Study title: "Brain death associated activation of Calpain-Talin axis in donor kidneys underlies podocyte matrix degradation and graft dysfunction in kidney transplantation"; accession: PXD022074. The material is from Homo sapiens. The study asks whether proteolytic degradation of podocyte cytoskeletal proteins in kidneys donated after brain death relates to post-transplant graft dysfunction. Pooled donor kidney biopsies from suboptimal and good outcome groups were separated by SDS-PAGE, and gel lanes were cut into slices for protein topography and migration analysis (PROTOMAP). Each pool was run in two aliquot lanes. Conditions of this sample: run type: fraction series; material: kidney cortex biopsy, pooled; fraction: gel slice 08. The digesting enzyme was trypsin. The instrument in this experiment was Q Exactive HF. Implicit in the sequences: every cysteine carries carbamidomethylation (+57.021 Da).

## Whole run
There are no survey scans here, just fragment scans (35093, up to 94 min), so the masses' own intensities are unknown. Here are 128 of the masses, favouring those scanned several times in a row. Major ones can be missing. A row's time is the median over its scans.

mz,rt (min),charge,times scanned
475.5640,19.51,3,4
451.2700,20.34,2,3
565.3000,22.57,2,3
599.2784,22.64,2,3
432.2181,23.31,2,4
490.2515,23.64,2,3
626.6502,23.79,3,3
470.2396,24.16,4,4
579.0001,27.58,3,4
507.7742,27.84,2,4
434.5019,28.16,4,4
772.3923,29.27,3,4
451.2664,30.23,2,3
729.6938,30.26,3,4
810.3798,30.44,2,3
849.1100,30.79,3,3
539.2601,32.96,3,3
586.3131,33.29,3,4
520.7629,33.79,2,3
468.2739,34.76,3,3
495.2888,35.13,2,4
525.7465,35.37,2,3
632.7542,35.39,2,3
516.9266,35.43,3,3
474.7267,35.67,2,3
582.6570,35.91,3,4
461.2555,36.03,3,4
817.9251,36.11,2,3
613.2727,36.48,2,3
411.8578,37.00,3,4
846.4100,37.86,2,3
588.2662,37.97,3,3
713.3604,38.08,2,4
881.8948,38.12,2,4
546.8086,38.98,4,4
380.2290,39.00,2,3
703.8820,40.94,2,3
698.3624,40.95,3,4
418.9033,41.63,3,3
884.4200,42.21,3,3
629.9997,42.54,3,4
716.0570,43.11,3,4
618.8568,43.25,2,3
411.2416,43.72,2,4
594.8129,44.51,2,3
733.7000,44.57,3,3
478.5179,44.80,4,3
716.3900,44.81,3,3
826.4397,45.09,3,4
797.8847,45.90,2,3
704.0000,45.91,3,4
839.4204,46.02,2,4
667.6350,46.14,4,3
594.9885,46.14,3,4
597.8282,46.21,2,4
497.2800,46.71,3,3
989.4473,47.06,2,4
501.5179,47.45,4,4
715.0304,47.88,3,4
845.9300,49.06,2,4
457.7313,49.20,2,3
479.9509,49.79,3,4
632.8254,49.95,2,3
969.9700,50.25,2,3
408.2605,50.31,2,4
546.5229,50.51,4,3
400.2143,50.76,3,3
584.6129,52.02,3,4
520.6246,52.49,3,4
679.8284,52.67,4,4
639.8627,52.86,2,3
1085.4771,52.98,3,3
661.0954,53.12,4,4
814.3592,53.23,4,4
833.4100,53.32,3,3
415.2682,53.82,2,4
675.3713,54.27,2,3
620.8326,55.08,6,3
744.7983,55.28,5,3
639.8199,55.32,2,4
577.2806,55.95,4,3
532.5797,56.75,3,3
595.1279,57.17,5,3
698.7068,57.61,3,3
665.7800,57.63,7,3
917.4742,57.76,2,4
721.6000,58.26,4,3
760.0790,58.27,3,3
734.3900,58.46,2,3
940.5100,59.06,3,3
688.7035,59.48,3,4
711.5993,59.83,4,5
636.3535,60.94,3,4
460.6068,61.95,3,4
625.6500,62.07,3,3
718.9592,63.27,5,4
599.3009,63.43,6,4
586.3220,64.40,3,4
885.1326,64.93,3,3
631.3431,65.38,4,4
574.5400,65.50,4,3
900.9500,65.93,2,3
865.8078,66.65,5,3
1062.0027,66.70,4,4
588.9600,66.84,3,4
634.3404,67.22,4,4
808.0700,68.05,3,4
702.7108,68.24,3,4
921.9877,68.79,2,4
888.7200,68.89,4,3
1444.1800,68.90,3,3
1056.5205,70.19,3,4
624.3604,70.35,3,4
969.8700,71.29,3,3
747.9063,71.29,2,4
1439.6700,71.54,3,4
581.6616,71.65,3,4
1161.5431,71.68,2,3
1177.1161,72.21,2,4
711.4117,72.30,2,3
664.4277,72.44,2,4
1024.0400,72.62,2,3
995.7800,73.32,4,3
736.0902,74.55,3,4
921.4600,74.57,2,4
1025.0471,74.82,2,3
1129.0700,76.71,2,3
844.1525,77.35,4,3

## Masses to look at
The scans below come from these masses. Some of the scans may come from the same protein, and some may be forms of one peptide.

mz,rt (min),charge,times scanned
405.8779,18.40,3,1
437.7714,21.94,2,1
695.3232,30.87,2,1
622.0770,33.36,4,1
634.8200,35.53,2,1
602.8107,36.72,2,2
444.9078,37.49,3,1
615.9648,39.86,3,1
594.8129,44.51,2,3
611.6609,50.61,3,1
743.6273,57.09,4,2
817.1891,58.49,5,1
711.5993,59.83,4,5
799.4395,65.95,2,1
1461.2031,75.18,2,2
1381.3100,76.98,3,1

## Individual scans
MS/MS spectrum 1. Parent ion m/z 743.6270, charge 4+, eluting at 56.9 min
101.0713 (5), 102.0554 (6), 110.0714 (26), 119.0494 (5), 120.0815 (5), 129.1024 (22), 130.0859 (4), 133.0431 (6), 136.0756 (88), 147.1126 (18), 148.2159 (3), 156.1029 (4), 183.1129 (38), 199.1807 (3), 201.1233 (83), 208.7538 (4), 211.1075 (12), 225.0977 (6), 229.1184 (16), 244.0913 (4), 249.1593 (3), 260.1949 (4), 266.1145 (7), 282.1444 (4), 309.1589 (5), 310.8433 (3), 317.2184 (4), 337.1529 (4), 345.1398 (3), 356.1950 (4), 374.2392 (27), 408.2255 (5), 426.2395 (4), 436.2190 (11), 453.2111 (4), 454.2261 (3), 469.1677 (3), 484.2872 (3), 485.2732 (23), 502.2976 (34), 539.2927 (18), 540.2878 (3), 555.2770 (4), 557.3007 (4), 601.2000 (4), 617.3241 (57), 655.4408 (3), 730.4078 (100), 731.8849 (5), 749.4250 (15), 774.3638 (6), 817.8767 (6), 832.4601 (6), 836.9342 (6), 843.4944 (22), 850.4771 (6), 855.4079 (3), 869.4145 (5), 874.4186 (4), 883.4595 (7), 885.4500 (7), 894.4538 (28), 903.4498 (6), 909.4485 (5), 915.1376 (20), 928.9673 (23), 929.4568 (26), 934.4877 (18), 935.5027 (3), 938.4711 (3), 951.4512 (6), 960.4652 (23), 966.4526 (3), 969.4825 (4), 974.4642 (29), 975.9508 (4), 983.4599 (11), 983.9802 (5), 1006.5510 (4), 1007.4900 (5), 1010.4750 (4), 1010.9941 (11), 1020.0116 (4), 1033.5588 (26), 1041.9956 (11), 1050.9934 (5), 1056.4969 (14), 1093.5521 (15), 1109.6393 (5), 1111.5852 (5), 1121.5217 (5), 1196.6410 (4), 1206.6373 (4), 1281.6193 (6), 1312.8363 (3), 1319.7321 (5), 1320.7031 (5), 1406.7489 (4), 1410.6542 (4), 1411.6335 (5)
Rank 1: EVATRPLTQDLLSHEDCYILDQGGLK (99%)
Protein: Villin-1 (VIL1, P09327)
Fragment matches:
  730.4078 y7
  136.0756 imm Y
  201.1233 a2
  617.3241 y6
  502.2976 y5
  974.4642 b17-H2O^2+
  894.4538 b16-H2O^2+
  374.2392 y4
  110.0714 imm H
  485.2732 y5-NH3
  129.1024 y1-H2O
  843.4944 y8
  915.1376 y24^3+
  147.1126 y1
  539.2927 b5-H2O
  229.1184 b2
  1093.5521 b10-H2O
  749.4250 b7-H2O
  1056.4969 b18-NH3^2+
  211.1075 b2-H2O
  983.4599 b17^2+
  102.0554 a1
  774.3638 y13^2+
  850.4771 b8-H2O
  836.9342 b15-H2O^2+
  133.0431 imm C(cam)
  1281.6193 y11
  903.4498 b16^2+
  225.0977 internal SH
  817.8767 y14^2+
  101.0713 imm Q
  1111.5852 b10
  1319.7321 b12-H2O
  1320.7031 b12-NH3
  317.2184 y3
  1406.7489 b13-H2O
  1410.6542 y12
  1006.5510 y9
  1206.6373 b11-H2O
  356.1950 internal QGGL
  130.0859 y1-NH3
  260.1949 y2
  557.3007 b5
  426.2395 b8-NH3^2+
  874.4186 y15^2+
  244.0913 internal QD
  282.1444 b3-H2O
  555.2770 internal PLTQD
  469.1677 internal SHED
  345.1398 internal TQD

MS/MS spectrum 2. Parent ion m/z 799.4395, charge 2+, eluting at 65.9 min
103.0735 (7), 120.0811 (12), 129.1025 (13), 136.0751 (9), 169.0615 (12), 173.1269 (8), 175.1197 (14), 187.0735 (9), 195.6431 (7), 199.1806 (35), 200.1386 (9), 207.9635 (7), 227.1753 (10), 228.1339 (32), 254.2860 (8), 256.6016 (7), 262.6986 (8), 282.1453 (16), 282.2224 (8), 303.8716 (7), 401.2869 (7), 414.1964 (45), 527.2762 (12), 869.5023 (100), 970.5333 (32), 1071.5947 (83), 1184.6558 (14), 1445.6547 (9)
Rank 1: [+42.0106]-GSLNITTPGLQIWR (40%)
Protein: Villin-1 (VIL1, P09327), if the peptide is right
Fragment matches:
  869.5023 y7
  1071.5947 y9
  414.1964 b4
  970.5333 y8
  228.1339 internal LN
  282.1453 b3-H2O
  175.1197 y1
  1184.6558 y10
  169.0615 b2-H2O
  527.2762 b5
  187.0735 b2
  200.1386 internal LN-CO

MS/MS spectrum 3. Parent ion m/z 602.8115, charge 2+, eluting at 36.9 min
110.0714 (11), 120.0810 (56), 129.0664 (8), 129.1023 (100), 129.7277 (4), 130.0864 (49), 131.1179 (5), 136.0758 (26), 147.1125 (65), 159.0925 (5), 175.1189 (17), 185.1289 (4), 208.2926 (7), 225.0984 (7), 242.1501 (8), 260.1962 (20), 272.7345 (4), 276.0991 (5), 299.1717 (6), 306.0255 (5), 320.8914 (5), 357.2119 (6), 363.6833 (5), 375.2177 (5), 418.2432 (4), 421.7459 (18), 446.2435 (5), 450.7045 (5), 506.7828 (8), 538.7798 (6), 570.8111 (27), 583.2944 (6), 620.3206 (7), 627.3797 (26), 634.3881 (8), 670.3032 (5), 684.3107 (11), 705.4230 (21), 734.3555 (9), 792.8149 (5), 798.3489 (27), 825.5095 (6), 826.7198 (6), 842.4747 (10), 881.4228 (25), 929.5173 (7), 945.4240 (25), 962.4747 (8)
Rank 1: GAM[+15.9949]SHALNFIK (99%)
Protein: Villin-1 (VIL1, P09327)
Fragment matches:
  129.1023 y1-H2O
  147.1125 y1
  120.0810 imm F
  130.0864 y1-NH3
  798.3489 b8
  570.8111 prec-CH4SO^2+
  945.4240 b9
  881.4228 b9-CH4SO
  705.4230 y6
  260.1962 y2
  421.7459 y7^2+
  684.3107 b7
  110.0714 imm H
  842.4747 y7
  734.3555 b8-CH4SO
  129.0664 b2
  506.7828 y9-CH4SO^2+
  634.3881 y5
  929.5173 y8
  225.0984 internal SH
  538.7798 y9^2+
  299.1717 internal ALN
  276.0991 b3
  185.1289 internal AL

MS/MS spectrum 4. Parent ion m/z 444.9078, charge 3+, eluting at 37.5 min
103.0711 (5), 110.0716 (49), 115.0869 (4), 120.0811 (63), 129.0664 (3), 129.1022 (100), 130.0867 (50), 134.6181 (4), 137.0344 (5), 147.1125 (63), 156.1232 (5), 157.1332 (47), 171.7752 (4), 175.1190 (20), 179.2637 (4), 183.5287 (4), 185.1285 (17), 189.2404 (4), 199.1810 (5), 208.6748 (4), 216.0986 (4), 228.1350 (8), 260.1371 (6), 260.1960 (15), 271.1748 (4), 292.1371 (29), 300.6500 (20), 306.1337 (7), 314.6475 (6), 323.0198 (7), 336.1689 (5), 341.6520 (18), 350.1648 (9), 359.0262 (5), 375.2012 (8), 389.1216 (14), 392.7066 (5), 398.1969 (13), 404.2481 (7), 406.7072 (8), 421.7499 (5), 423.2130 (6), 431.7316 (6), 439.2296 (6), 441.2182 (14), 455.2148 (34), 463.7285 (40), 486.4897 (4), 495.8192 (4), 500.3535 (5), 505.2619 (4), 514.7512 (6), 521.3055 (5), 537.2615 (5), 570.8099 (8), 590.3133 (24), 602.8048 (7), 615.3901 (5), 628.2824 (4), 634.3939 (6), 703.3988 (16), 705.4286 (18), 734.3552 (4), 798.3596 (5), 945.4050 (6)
Compared with scan 3, the neutral mass is about 128.09 Da heavier. Shared peaks include scan 3's y1, y2, y5, y6 and y7^2+.
Rank 1: KGAM[+15.9949]SHALNFIK (99%)
Protein: Villin-1 (VIL1, P09327)
Fragment matches:
  129.1022 y1-H2O
  147.1125 y1
  120.0811 b3-H2O^2+
  130.0867 y1-NH3
  110.0716 imm H
  157.1332 internal AL-CO
  463.7285 b9^2+
  455.2148 b9-NH3^2+
  341.6520 b7-NH3^2+
  705.4286 y6
  185.1285 internal AL
  260.1960 y2
  398.1969 b8-NH3^2+
  350.1648 b7^2+
  228.1350 internal LN
  406.7072 b8^2+
  375.2012 internal LNF
  570.8099 y11-CH4SO^2+
  306.1337 b6-NH3^2+
  602.8048 y11^2+
  439.2296 prec-NH3^3+
  634.3939 y5
  314.6475 b6^2+
  537.2615 b10^2+
  521.3055 y4
  421.7499 y7^2+
  628.2824 b6
  129.0664 internal GA

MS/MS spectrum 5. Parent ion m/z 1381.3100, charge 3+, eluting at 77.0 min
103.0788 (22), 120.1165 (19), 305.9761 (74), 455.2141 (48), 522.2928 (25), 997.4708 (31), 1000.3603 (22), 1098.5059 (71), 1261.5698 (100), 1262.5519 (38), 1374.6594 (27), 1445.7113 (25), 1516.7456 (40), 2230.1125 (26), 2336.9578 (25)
Rank 1: TASSLSYDIHYWIGQDSSLDEQGAAAIYTTQMDDFLK selected as M+1 (55%)
Protein: Villin-1 (VIL1, P09327), if the peptide is right
Fragment matches:
  1261.5698 y10
  1098.5059 y9
  1516.7456 y13
  997.4708 y8
  1374.6594 y11
  1445.7113 y12
  522.2928 y4

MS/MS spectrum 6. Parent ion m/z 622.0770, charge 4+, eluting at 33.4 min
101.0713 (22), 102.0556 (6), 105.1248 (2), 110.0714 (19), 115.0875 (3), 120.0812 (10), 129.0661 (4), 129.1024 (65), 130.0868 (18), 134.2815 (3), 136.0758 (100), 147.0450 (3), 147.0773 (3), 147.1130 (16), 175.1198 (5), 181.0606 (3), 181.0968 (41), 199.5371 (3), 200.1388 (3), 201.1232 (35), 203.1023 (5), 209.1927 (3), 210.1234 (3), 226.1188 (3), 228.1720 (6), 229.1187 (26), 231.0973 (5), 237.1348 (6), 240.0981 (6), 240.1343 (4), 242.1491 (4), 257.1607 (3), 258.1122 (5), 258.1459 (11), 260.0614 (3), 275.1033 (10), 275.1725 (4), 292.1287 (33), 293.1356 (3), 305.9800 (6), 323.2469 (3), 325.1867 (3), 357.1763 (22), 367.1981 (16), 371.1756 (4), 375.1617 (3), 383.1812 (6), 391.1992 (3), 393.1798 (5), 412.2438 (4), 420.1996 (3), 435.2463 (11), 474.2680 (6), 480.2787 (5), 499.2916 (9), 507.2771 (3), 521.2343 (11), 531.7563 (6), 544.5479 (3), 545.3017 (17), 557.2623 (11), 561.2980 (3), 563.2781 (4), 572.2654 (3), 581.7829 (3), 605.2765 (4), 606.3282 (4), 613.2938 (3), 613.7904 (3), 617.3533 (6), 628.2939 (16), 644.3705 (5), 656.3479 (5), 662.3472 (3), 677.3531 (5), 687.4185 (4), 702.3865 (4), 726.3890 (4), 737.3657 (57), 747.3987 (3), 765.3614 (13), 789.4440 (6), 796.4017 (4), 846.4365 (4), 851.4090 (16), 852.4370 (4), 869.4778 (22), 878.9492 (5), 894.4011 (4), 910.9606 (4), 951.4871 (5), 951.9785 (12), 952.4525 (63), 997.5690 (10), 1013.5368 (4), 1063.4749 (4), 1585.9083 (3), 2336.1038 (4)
Rank 1: VEQVKFDATSM[+15.9949]HVKPQVAAQQK (99%)
Protein: Villin-1 (VIL1, P09327)
Fragment matches:
  129.1024 y1-H2O
  201.1232 a2
  229.1187 b2
  869.4778 y8
  357.1763 b3
  101.0713 imm Q
  110.0714 imm H
  130.0868 y1-NH3
  545.3017 y5
  147.1130 y1
  435.2463 y8^2+
  258.1459 y2-NH3
  997.5690 y9
  120.0812 imm F
  499.2916 y9^2+
  474.2680 y4
  617.3533 y11^2+
  102.0556 imm E
  644.3705 y6
  677.3531 y18^3+
  951.4871 y17^2+
  275.1725 y2
  846.4365 b7
  242.1491 internal VAA
  257.1607 y2-H2O
  325.1867 internal PQV
  391.1992 internal KFD

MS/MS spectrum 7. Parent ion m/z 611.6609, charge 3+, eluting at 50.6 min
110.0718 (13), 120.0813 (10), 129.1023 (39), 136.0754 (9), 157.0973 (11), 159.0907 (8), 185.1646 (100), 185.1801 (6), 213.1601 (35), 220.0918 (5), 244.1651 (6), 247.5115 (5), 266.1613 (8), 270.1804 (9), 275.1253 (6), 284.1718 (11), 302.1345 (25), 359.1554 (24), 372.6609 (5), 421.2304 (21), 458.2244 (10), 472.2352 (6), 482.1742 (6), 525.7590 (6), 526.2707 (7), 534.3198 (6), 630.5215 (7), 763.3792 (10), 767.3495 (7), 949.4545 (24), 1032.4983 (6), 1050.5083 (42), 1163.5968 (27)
Rank 1: VLGVSDVITWNDIHHK (99%)
Protein: E3 ubiquitin-protein ligase DTX3L (DTX3L, Q8TDB6)
Fragment matches:
  185.1646 a2
  1050.5083 y8
  129.1023 y1-H2O
  213.1601 b2
  1163.5968 y9
  302.1345 internal VSD
  359.1554 internal GVSD
  949.4545 y7
  421.2304 y3
  110.0718 imm H
  284.1718 y2
  157.0973 internal GV
  763.3792 y6
  270.1804 b3
  266.1613 y2-H2O
  159.0907 imm W
  1032.4983 y8-H2O
  525.7590 y8^2+
  534.3198 y4
  275.1253 internal HH

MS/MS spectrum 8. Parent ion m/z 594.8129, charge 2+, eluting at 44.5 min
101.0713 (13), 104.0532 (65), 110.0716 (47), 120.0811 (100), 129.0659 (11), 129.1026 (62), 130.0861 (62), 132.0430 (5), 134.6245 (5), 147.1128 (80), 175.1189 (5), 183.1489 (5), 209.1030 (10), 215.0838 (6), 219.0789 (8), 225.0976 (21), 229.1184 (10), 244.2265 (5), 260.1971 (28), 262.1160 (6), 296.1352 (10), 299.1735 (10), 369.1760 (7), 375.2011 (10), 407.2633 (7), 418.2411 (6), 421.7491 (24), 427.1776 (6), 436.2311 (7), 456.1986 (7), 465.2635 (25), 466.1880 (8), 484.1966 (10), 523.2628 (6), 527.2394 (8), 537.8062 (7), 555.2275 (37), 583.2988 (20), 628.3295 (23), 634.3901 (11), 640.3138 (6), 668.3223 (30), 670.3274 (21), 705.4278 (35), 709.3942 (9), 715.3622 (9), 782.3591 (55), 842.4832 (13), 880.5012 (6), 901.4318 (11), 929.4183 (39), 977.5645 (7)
Against scan 3, this peptide measures about 16.00 Da lighter. The peaks in common include scan 3's b2, y1, y2, y5, y6, y7 and y7^2+. Shifted by that mass: that scan's b7 to 668.3223, b8 to 782.3591, b9 to 929.4183.
Rank 1: GAMSHALNFIK (99%)
Protein: Villin-1 (VIL1, P09327)
Fragment matches:
  120.0811 imm F
  147.1128 y1
  104.0532 imm M
  129.1026 y1-H2O
  130.0861 y1-NH3
  782.3591 b8
  110.0716 imm H
  929.4183 b9
  555.2275 b6
  705.4278 y6
  668.3223 b7
  260.1971 y2
  465.2635 y8^2+
  421.7491 y7^2+
  225.0976 internal SH
  842.4832 y7
  101.0713 a2
  634.3901 y5
  129.0659 b2
  901.4318 a9
  209.1030 internal HA
  484.1966 b5
  299.1735 internal ALN
  375.2011 internal LNF
  296.1352 internal SHA
  219.0789 internal MS
  527.2394 a6
  466.1880 b5-H2O
  407.2633 y3
  436.2311 internal HALN
  456.1986 a5
  427.1776 internal AMSH
  262.1160 internal NF

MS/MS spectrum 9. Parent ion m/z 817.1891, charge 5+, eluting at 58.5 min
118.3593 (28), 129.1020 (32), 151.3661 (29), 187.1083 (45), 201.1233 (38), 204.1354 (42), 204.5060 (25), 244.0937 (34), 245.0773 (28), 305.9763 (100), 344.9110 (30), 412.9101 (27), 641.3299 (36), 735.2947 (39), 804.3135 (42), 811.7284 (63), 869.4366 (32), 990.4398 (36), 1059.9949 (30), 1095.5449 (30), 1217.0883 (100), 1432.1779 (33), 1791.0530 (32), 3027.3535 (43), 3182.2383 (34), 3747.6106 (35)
Rank 1: VSN[+0.9840]GAGTM[+15.9949]SVSLVADENPFAQGALKSEDCFILDHGKDGK (50%); VSNGAGTM[+15.9949]SVSLVADEN[+0.9840]PFAQGALKSEDCFILDHGKDGK (5%)
Protein: Gelsolin (GSN, P06396), if the peptide is right
Fragment matches for the leading candidate:
  1217.0883 y22^2+
  811.7284 y22^3+
  187.1083 b2
  204.1354 y2
  804.3135 b9-H2O
  735.2947 b8
  641.3299 y6
  869.4366 y8
  129.1020 y1-H2O

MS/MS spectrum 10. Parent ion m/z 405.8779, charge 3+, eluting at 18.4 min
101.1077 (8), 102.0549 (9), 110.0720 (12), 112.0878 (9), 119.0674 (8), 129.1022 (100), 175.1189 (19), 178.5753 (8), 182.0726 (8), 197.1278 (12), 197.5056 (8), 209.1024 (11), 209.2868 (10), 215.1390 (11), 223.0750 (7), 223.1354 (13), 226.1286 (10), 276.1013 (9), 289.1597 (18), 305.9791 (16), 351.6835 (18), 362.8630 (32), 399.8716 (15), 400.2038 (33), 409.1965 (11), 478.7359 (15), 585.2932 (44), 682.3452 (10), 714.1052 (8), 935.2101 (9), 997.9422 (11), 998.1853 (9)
Rank 1: EIRDQERGGR (99%)
Protein: Villin-1 (VIL1, P09327)
Fragment matches:
  400.2038 prec-NH3^3+
  362.8630 y9^3+
  175.1189 y1
  351.6835 y6^2+
  289.1597 y3
  478.7359 y8-NH3^2+
  399.8716 prec-H2O^3+
  223.1354 y4^2+
  409.1965 y7^2+
  215.1390 a2
  102.0549 a1
  112.0878 imm R-NH3

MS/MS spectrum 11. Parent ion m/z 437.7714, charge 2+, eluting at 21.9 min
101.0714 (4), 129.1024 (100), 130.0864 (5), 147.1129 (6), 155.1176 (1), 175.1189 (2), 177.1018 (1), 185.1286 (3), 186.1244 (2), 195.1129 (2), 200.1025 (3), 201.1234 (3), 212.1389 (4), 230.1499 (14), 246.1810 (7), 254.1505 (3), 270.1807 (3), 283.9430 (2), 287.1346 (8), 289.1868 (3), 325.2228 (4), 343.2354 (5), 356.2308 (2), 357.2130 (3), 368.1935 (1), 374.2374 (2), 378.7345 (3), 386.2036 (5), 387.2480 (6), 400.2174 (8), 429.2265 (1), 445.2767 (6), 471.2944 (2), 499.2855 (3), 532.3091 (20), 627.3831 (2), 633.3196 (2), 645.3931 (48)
Rank 1: TKLSAQVK (99%)
Protein: Villin-1 (VIL1, P09327)
Fragment matches:
  129.1024 y1-H2O
  645.3931 y6
  532.3091 y5
  230.1499 b2
  400.2174 internal LSAQ
  287.1346 internal SAQ
  246.1810 y2
  387.2480 y7^2+
  147.1129 y1
  445.2767 y4
  343.2354 b3
  386.2036 internal SAQV
  130.0864 y1-NH3
  101.0714 imm Q
  212.1389 b2-H2O
  325.2228 b3-H2O
  200.1025 internal AQ
  378.7345 y7-NH3^2+
  201.1234 internal LS
  357.2130 y3-NH3
  627.3831 y6-H2O
  374.2374 y3
  356.2308 y3-H2O

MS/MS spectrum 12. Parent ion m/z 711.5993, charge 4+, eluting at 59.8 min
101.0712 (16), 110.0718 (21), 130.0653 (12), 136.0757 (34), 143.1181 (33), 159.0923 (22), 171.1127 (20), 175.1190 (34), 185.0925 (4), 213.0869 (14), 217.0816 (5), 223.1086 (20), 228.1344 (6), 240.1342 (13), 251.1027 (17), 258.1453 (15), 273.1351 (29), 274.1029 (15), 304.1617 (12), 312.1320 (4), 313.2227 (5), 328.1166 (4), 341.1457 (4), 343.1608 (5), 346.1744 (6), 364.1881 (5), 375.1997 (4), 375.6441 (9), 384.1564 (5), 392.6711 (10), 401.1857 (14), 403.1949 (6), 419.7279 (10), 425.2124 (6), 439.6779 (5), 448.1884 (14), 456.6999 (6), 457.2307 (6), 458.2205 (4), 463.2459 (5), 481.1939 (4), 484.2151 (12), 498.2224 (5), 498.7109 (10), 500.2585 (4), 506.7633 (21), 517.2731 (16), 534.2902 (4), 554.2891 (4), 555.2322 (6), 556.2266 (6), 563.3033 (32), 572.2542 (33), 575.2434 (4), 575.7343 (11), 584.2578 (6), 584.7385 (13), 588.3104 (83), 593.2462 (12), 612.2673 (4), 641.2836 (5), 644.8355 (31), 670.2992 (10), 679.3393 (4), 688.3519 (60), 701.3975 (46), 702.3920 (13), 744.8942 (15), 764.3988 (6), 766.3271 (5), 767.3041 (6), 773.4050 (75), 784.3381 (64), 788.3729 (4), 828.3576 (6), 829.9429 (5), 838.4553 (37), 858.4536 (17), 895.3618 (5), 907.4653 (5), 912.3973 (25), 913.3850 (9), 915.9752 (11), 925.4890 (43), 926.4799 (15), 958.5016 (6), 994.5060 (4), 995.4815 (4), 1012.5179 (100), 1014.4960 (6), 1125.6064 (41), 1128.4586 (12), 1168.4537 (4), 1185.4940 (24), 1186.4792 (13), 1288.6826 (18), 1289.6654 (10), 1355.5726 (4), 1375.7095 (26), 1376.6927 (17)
Rank 1: NWRDPDQTDGLGLSYLSSHIANVER (99%)
Protein: Gelsolin (GSN, P06396)
Fragment matches:
  1012.5179 y9
  588.3104 y5
  773.4050 y14^2+
  784.3381 b6
  688.3519 y12^2+
  701.3975 y6
  925.4890 y8
  1125.6064 y10
  838.4553 y7
  175.1190 y1
  136.0757 imm Y
  572.2542 b4
  143.1181 internal GL-CO
  563.3033 y10^2+
  644.8355 y11^2+
  273.1351 a2
  1375.7095 y12
  912.3973 b7
  1185.4940 b10
  159.0923 imm W
  506.7633 y9^2+
  110.0718 imm H
  171.1127 internal GL
  223.1086 internal SY-CO
  1288.6826 y11
  251.1027 internal SY
  858.4536 y16^2+
  101.0712 imm Q
  517.2731 y4
  744.8942 y13^2+
  258.1453 internal GLS
  274.1029 internal TDG
  213.0869 internal DP
  448.1884 b7-NH3^2+
  240.1342 internal GLS-H2O
  584.7385 b10-NH3^2+
  304.1617 y2
  593.2462 b10^2+
  484.2151 internal RDPD
  1128.4586 b9
  915.9752 y17^2+
  498.7109 b8-NH3^2+
  419.7279 y7^2+
  392.6711 b6^2+
  555.2322 b4-NH3
  767.3041 b6-NH3
  346.1744 internal LSY-H2O
  556.2266 b9-NH3^2+
  425.2124 internal LSSH
  228.1344 internal GLG
  457.2307 b3
  764.3988 y14-H2O^2+
  456.6999 b7^2+
  217.0816 internal TD
  498.2224 b8-H2O^2+
  641.2836 b11-NH3^2+
  384.1564 b6-NH3^2+
  364.1881 internal LSY
  463.2459 y8^2+
  766.3271 b6-H2O
  895.3618 b7-NH3
  829.9429 y15^2+
  907.4653 y8-H2O
  343.1608 internal NVE
  341.1457 internal PDQ
  185.0925 internal DP-CO
  312.1320 internal SSH
  679.3393 y12-H2O^2+
  328.1166 internal DPD
  1168.4537 b10-NH3
  994.5060 y9-H2O
  995.4815 y9-NH3

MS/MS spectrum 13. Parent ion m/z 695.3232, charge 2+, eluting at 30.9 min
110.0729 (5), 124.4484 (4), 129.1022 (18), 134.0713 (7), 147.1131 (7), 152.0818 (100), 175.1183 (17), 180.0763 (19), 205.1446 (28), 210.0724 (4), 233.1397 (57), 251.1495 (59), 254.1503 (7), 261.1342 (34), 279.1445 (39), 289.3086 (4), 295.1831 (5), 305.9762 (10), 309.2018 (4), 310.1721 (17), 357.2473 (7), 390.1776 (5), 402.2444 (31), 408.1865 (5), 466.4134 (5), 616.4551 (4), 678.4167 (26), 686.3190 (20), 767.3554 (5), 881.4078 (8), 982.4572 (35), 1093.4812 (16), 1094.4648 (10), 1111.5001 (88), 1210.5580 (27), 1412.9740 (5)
Rank 1: [+42.0106]-HVETNSYDVQR (85%)
Protein: Villin-1 (VIL1, P09327)
Fragment matches:
  152.0818 a1
  1111.5001 y9
  251.1495 a2
  279.1445 b2
  982.4572 y8
  261.1342 b2-H2O
  402.2444 y3
  1210.5580 y10
  686.3190 prec-H2O^2+
  180.0763 b1
  175.1183 y1
  1093.4812 y9-H2O
  1094.4648 y9-NH3
  881.4078 y7
  390.1776 b3-H2O
  408.1865 b3
  110.0729 imm H

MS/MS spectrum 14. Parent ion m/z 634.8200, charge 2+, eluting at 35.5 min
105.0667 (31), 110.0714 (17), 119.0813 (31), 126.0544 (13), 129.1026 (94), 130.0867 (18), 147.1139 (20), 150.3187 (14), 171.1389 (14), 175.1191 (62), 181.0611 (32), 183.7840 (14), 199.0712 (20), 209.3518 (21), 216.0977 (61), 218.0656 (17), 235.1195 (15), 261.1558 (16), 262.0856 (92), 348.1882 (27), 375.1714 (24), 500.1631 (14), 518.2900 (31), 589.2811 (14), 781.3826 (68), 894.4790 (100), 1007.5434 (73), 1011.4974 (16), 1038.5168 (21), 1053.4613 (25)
Rank 1: TCILFESKDR (90%)
Protein: E3 ubiquitin-protein ligase DTX3L (DTX3L, Q8TDB6)
Fragment matches:
  894.4790 y7
  262.0856 b2
  1007.5434 y8
  781.3826 y6
  175.1191 y1
  375.1714 b3

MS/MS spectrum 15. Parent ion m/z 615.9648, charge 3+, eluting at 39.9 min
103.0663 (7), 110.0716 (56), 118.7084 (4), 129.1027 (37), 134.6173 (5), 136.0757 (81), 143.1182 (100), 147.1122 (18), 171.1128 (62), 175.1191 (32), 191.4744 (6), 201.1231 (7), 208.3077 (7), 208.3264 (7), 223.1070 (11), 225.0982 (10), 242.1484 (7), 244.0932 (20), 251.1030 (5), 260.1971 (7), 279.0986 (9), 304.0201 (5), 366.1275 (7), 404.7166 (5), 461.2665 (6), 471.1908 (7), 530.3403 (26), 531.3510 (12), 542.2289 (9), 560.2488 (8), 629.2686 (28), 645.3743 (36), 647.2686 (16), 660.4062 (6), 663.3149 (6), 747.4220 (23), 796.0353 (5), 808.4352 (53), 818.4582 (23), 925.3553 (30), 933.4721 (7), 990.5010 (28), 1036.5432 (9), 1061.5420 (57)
Rank 1: HSYTASYDIYDLNKR (99%)
Protein: Dipeptidyl peptidase 4 (DPP4, P27487)
Fragment matches:
  136.0757 imm Y
  110.0716 imm H
  808.4352 y6
  645.3743 y5
  175.1191 y1
  925.3553 b8
  629.2686 b6-H2O
  530.3403 y4
  647.2686 b6
  223.1070 internal SY-CO
  225.0982 b2
  279.0986 internal YD
  1036.5432 y8
  542.2289 b5-H2O
  560.2488 b5
  366.1275 internal SYD
  471.1908 b4-H2O
  461.2665 y7^2+
  251.1030 internal SY
  404.7166 y6^2+
Looks chimeric with: AVAGDASESALLK (2+, m/z 616.33): y1 147.1122, b2 171.1128, b3 242.1484, y2 260.1971, y5 531.3510, y7 747.4220, y8 818.4582, y11 1061.5420

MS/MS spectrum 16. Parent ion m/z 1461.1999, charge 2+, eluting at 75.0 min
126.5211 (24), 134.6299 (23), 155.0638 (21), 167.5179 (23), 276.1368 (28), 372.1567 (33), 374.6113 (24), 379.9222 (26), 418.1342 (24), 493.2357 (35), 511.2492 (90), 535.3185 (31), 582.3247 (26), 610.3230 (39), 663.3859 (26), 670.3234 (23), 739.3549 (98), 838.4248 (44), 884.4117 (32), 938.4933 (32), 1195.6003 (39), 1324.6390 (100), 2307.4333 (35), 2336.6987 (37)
Rank 1: [-17.0265]-QYPPSTQVEVQNDGAESAVFQQLFQK (60%)
Protein: Villin-1 (VIL1, P09327), if the peptide is right
Fragment matches:
  372.1567 b3
  938.4933 y7
  884.4117 b8
  535.3185 y4
  663.3859 y5

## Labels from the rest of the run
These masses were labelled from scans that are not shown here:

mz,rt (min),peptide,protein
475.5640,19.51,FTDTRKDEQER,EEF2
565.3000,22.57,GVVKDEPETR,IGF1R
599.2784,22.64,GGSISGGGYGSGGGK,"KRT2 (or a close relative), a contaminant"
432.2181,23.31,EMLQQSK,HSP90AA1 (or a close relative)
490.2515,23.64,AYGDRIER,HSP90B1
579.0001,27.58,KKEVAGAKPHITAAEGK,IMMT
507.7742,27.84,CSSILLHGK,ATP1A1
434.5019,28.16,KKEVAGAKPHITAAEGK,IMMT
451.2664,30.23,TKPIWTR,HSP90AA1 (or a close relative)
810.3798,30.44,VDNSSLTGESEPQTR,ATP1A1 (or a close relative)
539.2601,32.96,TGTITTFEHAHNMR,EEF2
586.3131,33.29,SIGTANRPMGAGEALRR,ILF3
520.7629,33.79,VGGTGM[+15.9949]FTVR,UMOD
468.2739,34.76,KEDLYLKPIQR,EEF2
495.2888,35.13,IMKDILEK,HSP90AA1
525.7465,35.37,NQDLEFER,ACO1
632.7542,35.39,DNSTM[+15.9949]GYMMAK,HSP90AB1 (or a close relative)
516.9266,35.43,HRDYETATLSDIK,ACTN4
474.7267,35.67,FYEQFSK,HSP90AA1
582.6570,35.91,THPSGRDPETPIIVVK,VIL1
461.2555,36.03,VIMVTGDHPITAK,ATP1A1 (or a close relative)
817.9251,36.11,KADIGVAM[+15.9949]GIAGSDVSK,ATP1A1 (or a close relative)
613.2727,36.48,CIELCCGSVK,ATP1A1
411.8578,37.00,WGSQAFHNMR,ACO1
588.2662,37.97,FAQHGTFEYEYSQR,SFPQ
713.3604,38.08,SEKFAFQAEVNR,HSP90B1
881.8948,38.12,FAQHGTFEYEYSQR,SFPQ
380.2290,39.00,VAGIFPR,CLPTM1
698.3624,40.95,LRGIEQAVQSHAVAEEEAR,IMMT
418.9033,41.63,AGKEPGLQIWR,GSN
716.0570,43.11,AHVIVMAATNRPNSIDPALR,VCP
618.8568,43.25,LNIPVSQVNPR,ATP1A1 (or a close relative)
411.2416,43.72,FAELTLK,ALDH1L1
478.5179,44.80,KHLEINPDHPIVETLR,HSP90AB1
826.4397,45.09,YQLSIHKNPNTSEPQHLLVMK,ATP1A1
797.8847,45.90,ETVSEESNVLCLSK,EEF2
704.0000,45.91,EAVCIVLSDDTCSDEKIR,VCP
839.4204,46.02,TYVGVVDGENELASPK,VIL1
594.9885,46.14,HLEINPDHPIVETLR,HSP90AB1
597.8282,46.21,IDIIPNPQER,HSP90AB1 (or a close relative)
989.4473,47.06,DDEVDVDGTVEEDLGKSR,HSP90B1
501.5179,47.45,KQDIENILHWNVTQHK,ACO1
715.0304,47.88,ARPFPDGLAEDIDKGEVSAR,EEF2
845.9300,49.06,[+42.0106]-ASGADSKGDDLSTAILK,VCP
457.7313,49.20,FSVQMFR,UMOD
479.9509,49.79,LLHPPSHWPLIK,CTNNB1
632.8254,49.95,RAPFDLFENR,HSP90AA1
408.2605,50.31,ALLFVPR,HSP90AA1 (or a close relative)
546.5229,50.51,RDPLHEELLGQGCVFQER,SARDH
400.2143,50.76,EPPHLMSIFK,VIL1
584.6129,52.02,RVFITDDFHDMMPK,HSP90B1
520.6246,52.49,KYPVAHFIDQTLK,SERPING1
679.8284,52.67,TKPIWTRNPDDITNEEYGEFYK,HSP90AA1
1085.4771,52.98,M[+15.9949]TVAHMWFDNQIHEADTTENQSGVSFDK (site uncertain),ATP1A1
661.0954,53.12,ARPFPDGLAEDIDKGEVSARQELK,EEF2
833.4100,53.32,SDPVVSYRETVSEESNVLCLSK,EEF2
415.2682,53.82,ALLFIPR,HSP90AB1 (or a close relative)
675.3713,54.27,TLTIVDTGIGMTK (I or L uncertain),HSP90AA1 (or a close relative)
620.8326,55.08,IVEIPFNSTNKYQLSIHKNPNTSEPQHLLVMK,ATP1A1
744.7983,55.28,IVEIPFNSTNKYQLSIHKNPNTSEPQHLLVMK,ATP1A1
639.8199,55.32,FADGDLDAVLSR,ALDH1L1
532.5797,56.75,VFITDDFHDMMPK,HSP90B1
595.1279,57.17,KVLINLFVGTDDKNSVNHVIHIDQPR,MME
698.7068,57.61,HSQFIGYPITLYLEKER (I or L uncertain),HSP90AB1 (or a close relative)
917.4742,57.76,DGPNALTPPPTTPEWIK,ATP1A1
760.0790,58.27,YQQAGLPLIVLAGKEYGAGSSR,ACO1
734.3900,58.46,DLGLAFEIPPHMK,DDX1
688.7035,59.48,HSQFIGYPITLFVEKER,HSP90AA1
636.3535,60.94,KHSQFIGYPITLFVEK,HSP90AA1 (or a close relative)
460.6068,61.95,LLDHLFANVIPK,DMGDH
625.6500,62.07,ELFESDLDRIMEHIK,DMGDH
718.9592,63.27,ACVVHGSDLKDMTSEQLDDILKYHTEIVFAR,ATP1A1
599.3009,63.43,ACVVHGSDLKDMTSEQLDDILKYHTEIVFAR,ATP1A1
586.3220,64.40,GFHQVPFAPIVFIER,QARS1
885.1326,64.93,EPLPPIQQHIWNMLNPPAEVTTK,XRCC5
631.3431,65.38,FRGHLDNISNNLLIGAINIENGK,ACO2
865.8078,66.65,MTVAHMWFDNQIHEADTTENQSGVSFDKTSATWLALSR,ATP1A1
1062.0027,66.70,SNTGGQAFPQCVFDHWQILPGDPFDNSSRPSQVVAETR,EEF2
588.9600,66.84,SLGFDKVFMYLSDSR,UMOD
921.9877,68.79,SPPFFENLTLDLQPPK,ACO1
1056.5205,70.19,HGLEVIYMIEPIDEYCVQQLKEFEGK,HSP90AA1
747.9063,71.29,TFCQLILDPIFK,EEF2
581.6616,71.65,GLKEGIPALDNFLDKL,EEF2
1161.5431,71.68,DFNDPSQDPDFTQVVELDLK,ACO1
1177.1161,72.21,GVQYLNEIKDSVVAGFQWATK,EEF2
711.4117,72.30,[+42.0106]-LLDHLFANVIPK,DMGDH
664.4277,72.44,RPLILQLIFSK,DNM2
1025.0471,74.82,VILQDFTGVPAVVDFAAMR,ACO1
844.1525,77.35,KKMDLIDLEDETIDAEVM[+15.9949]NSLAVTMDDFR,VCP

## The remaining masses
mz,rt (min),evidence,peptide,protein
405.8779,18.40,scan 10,EIRDQERGGR,VIL1
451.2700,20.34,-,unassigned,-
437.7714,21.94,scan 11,TKLSAQVK,VIL1
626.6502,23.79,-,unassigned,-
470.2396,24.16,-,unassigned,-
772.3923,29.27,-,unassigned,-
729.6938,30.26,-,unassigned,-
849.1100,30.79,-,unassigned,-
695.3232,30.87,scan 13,[+42.0106]-HVETNSYDVQR,VIL1
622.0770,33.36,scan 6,VEQVKFDATSM[+15.9949]HVKPQVAAQQK,VIL1
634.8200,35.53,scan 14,TCILFESKDR,DTX3L
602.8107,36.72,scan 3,GAM[+15.9949]SHALNFIK,VIL1
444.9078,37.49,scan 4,KGAM[+15.9949]SHALNFIK,VIL1
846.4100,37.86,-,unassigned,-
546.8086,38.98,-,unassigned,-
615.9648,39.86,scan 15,HSYTASYDIYDLNKR,DPP4
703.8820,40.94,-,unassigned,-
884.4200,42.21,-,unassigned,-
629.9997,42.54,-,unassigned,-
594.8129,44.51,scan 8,GAMSHALNFIK,VIL1
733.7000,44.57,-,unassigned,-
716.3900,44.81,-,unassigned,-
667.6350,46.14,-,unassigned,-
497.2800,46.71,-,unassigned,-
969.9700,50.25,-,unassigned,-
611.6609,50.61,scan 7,VLGVSDVITWNDIHHK,DTX3L
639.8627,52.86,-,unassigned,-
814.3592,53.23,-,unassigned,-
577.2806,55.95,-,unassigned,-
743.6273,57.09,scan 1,EVATRPLTQDLLSHEDCYILDQGGLK,VIL1
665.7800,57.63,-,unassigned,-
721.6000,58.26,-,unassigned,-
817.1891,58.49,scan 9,VSN[+0.9840]GAGTM[+15.9949]SVSLVADENPFAQGALKSEDCFILDHGKDGK (uncertain),"GSN, if the peptide is right"
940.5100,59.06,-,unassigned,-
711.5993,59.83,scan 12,NWRDPDQTDGLGLSYLSSHIANVER,GSN
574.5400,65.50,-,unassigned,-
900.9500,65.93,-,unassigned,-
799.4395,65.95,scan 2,[+42.0106]-GSLNITTPGLQIWR (only a guess),"VIL1, if the peptide is right"
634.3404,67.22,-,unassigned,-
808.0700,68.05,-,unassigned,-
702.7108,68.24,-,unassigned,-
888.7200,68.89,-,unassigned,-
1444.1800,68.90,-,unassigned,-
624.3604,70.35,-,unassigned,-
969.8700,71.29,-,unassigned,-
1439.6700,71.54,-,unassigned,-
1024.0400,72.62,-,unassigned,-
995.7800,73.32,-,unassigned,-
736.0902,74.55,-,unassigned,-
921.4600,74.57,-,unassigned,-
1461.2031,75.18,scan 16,[-17.0265]-QYPPSTQVEVQNDGAESAVFQQLFQK (uncertain),"VIL1, if the peptide is right"
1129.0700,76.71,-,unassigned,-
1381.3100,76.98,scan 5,TASSLSYDIHYWIGQDSSLDEQGAAAIYTTQMDDFLK selected as M+1 (uncertain),"VIL1, if the peptide is right"

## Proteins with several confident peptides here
- Scans 1, 3, 4, 6, 8, 10, 11 and 13: 7 peptides of Villin-1 (VIL1, P09327). These scans cover residues 2-9, 128-138, 196-205, 269-294, 309-320 and 370-391 of its 827 residues. Scans 2, 5 and 16 may belong here too.
- Scans 7 and 14: 2 peptides of E3 ubiquitin-protein ligase DTX3L (DTX3L, Q8TDB6). These scans cover residues 416-425 and 694-709 of its 740 residues.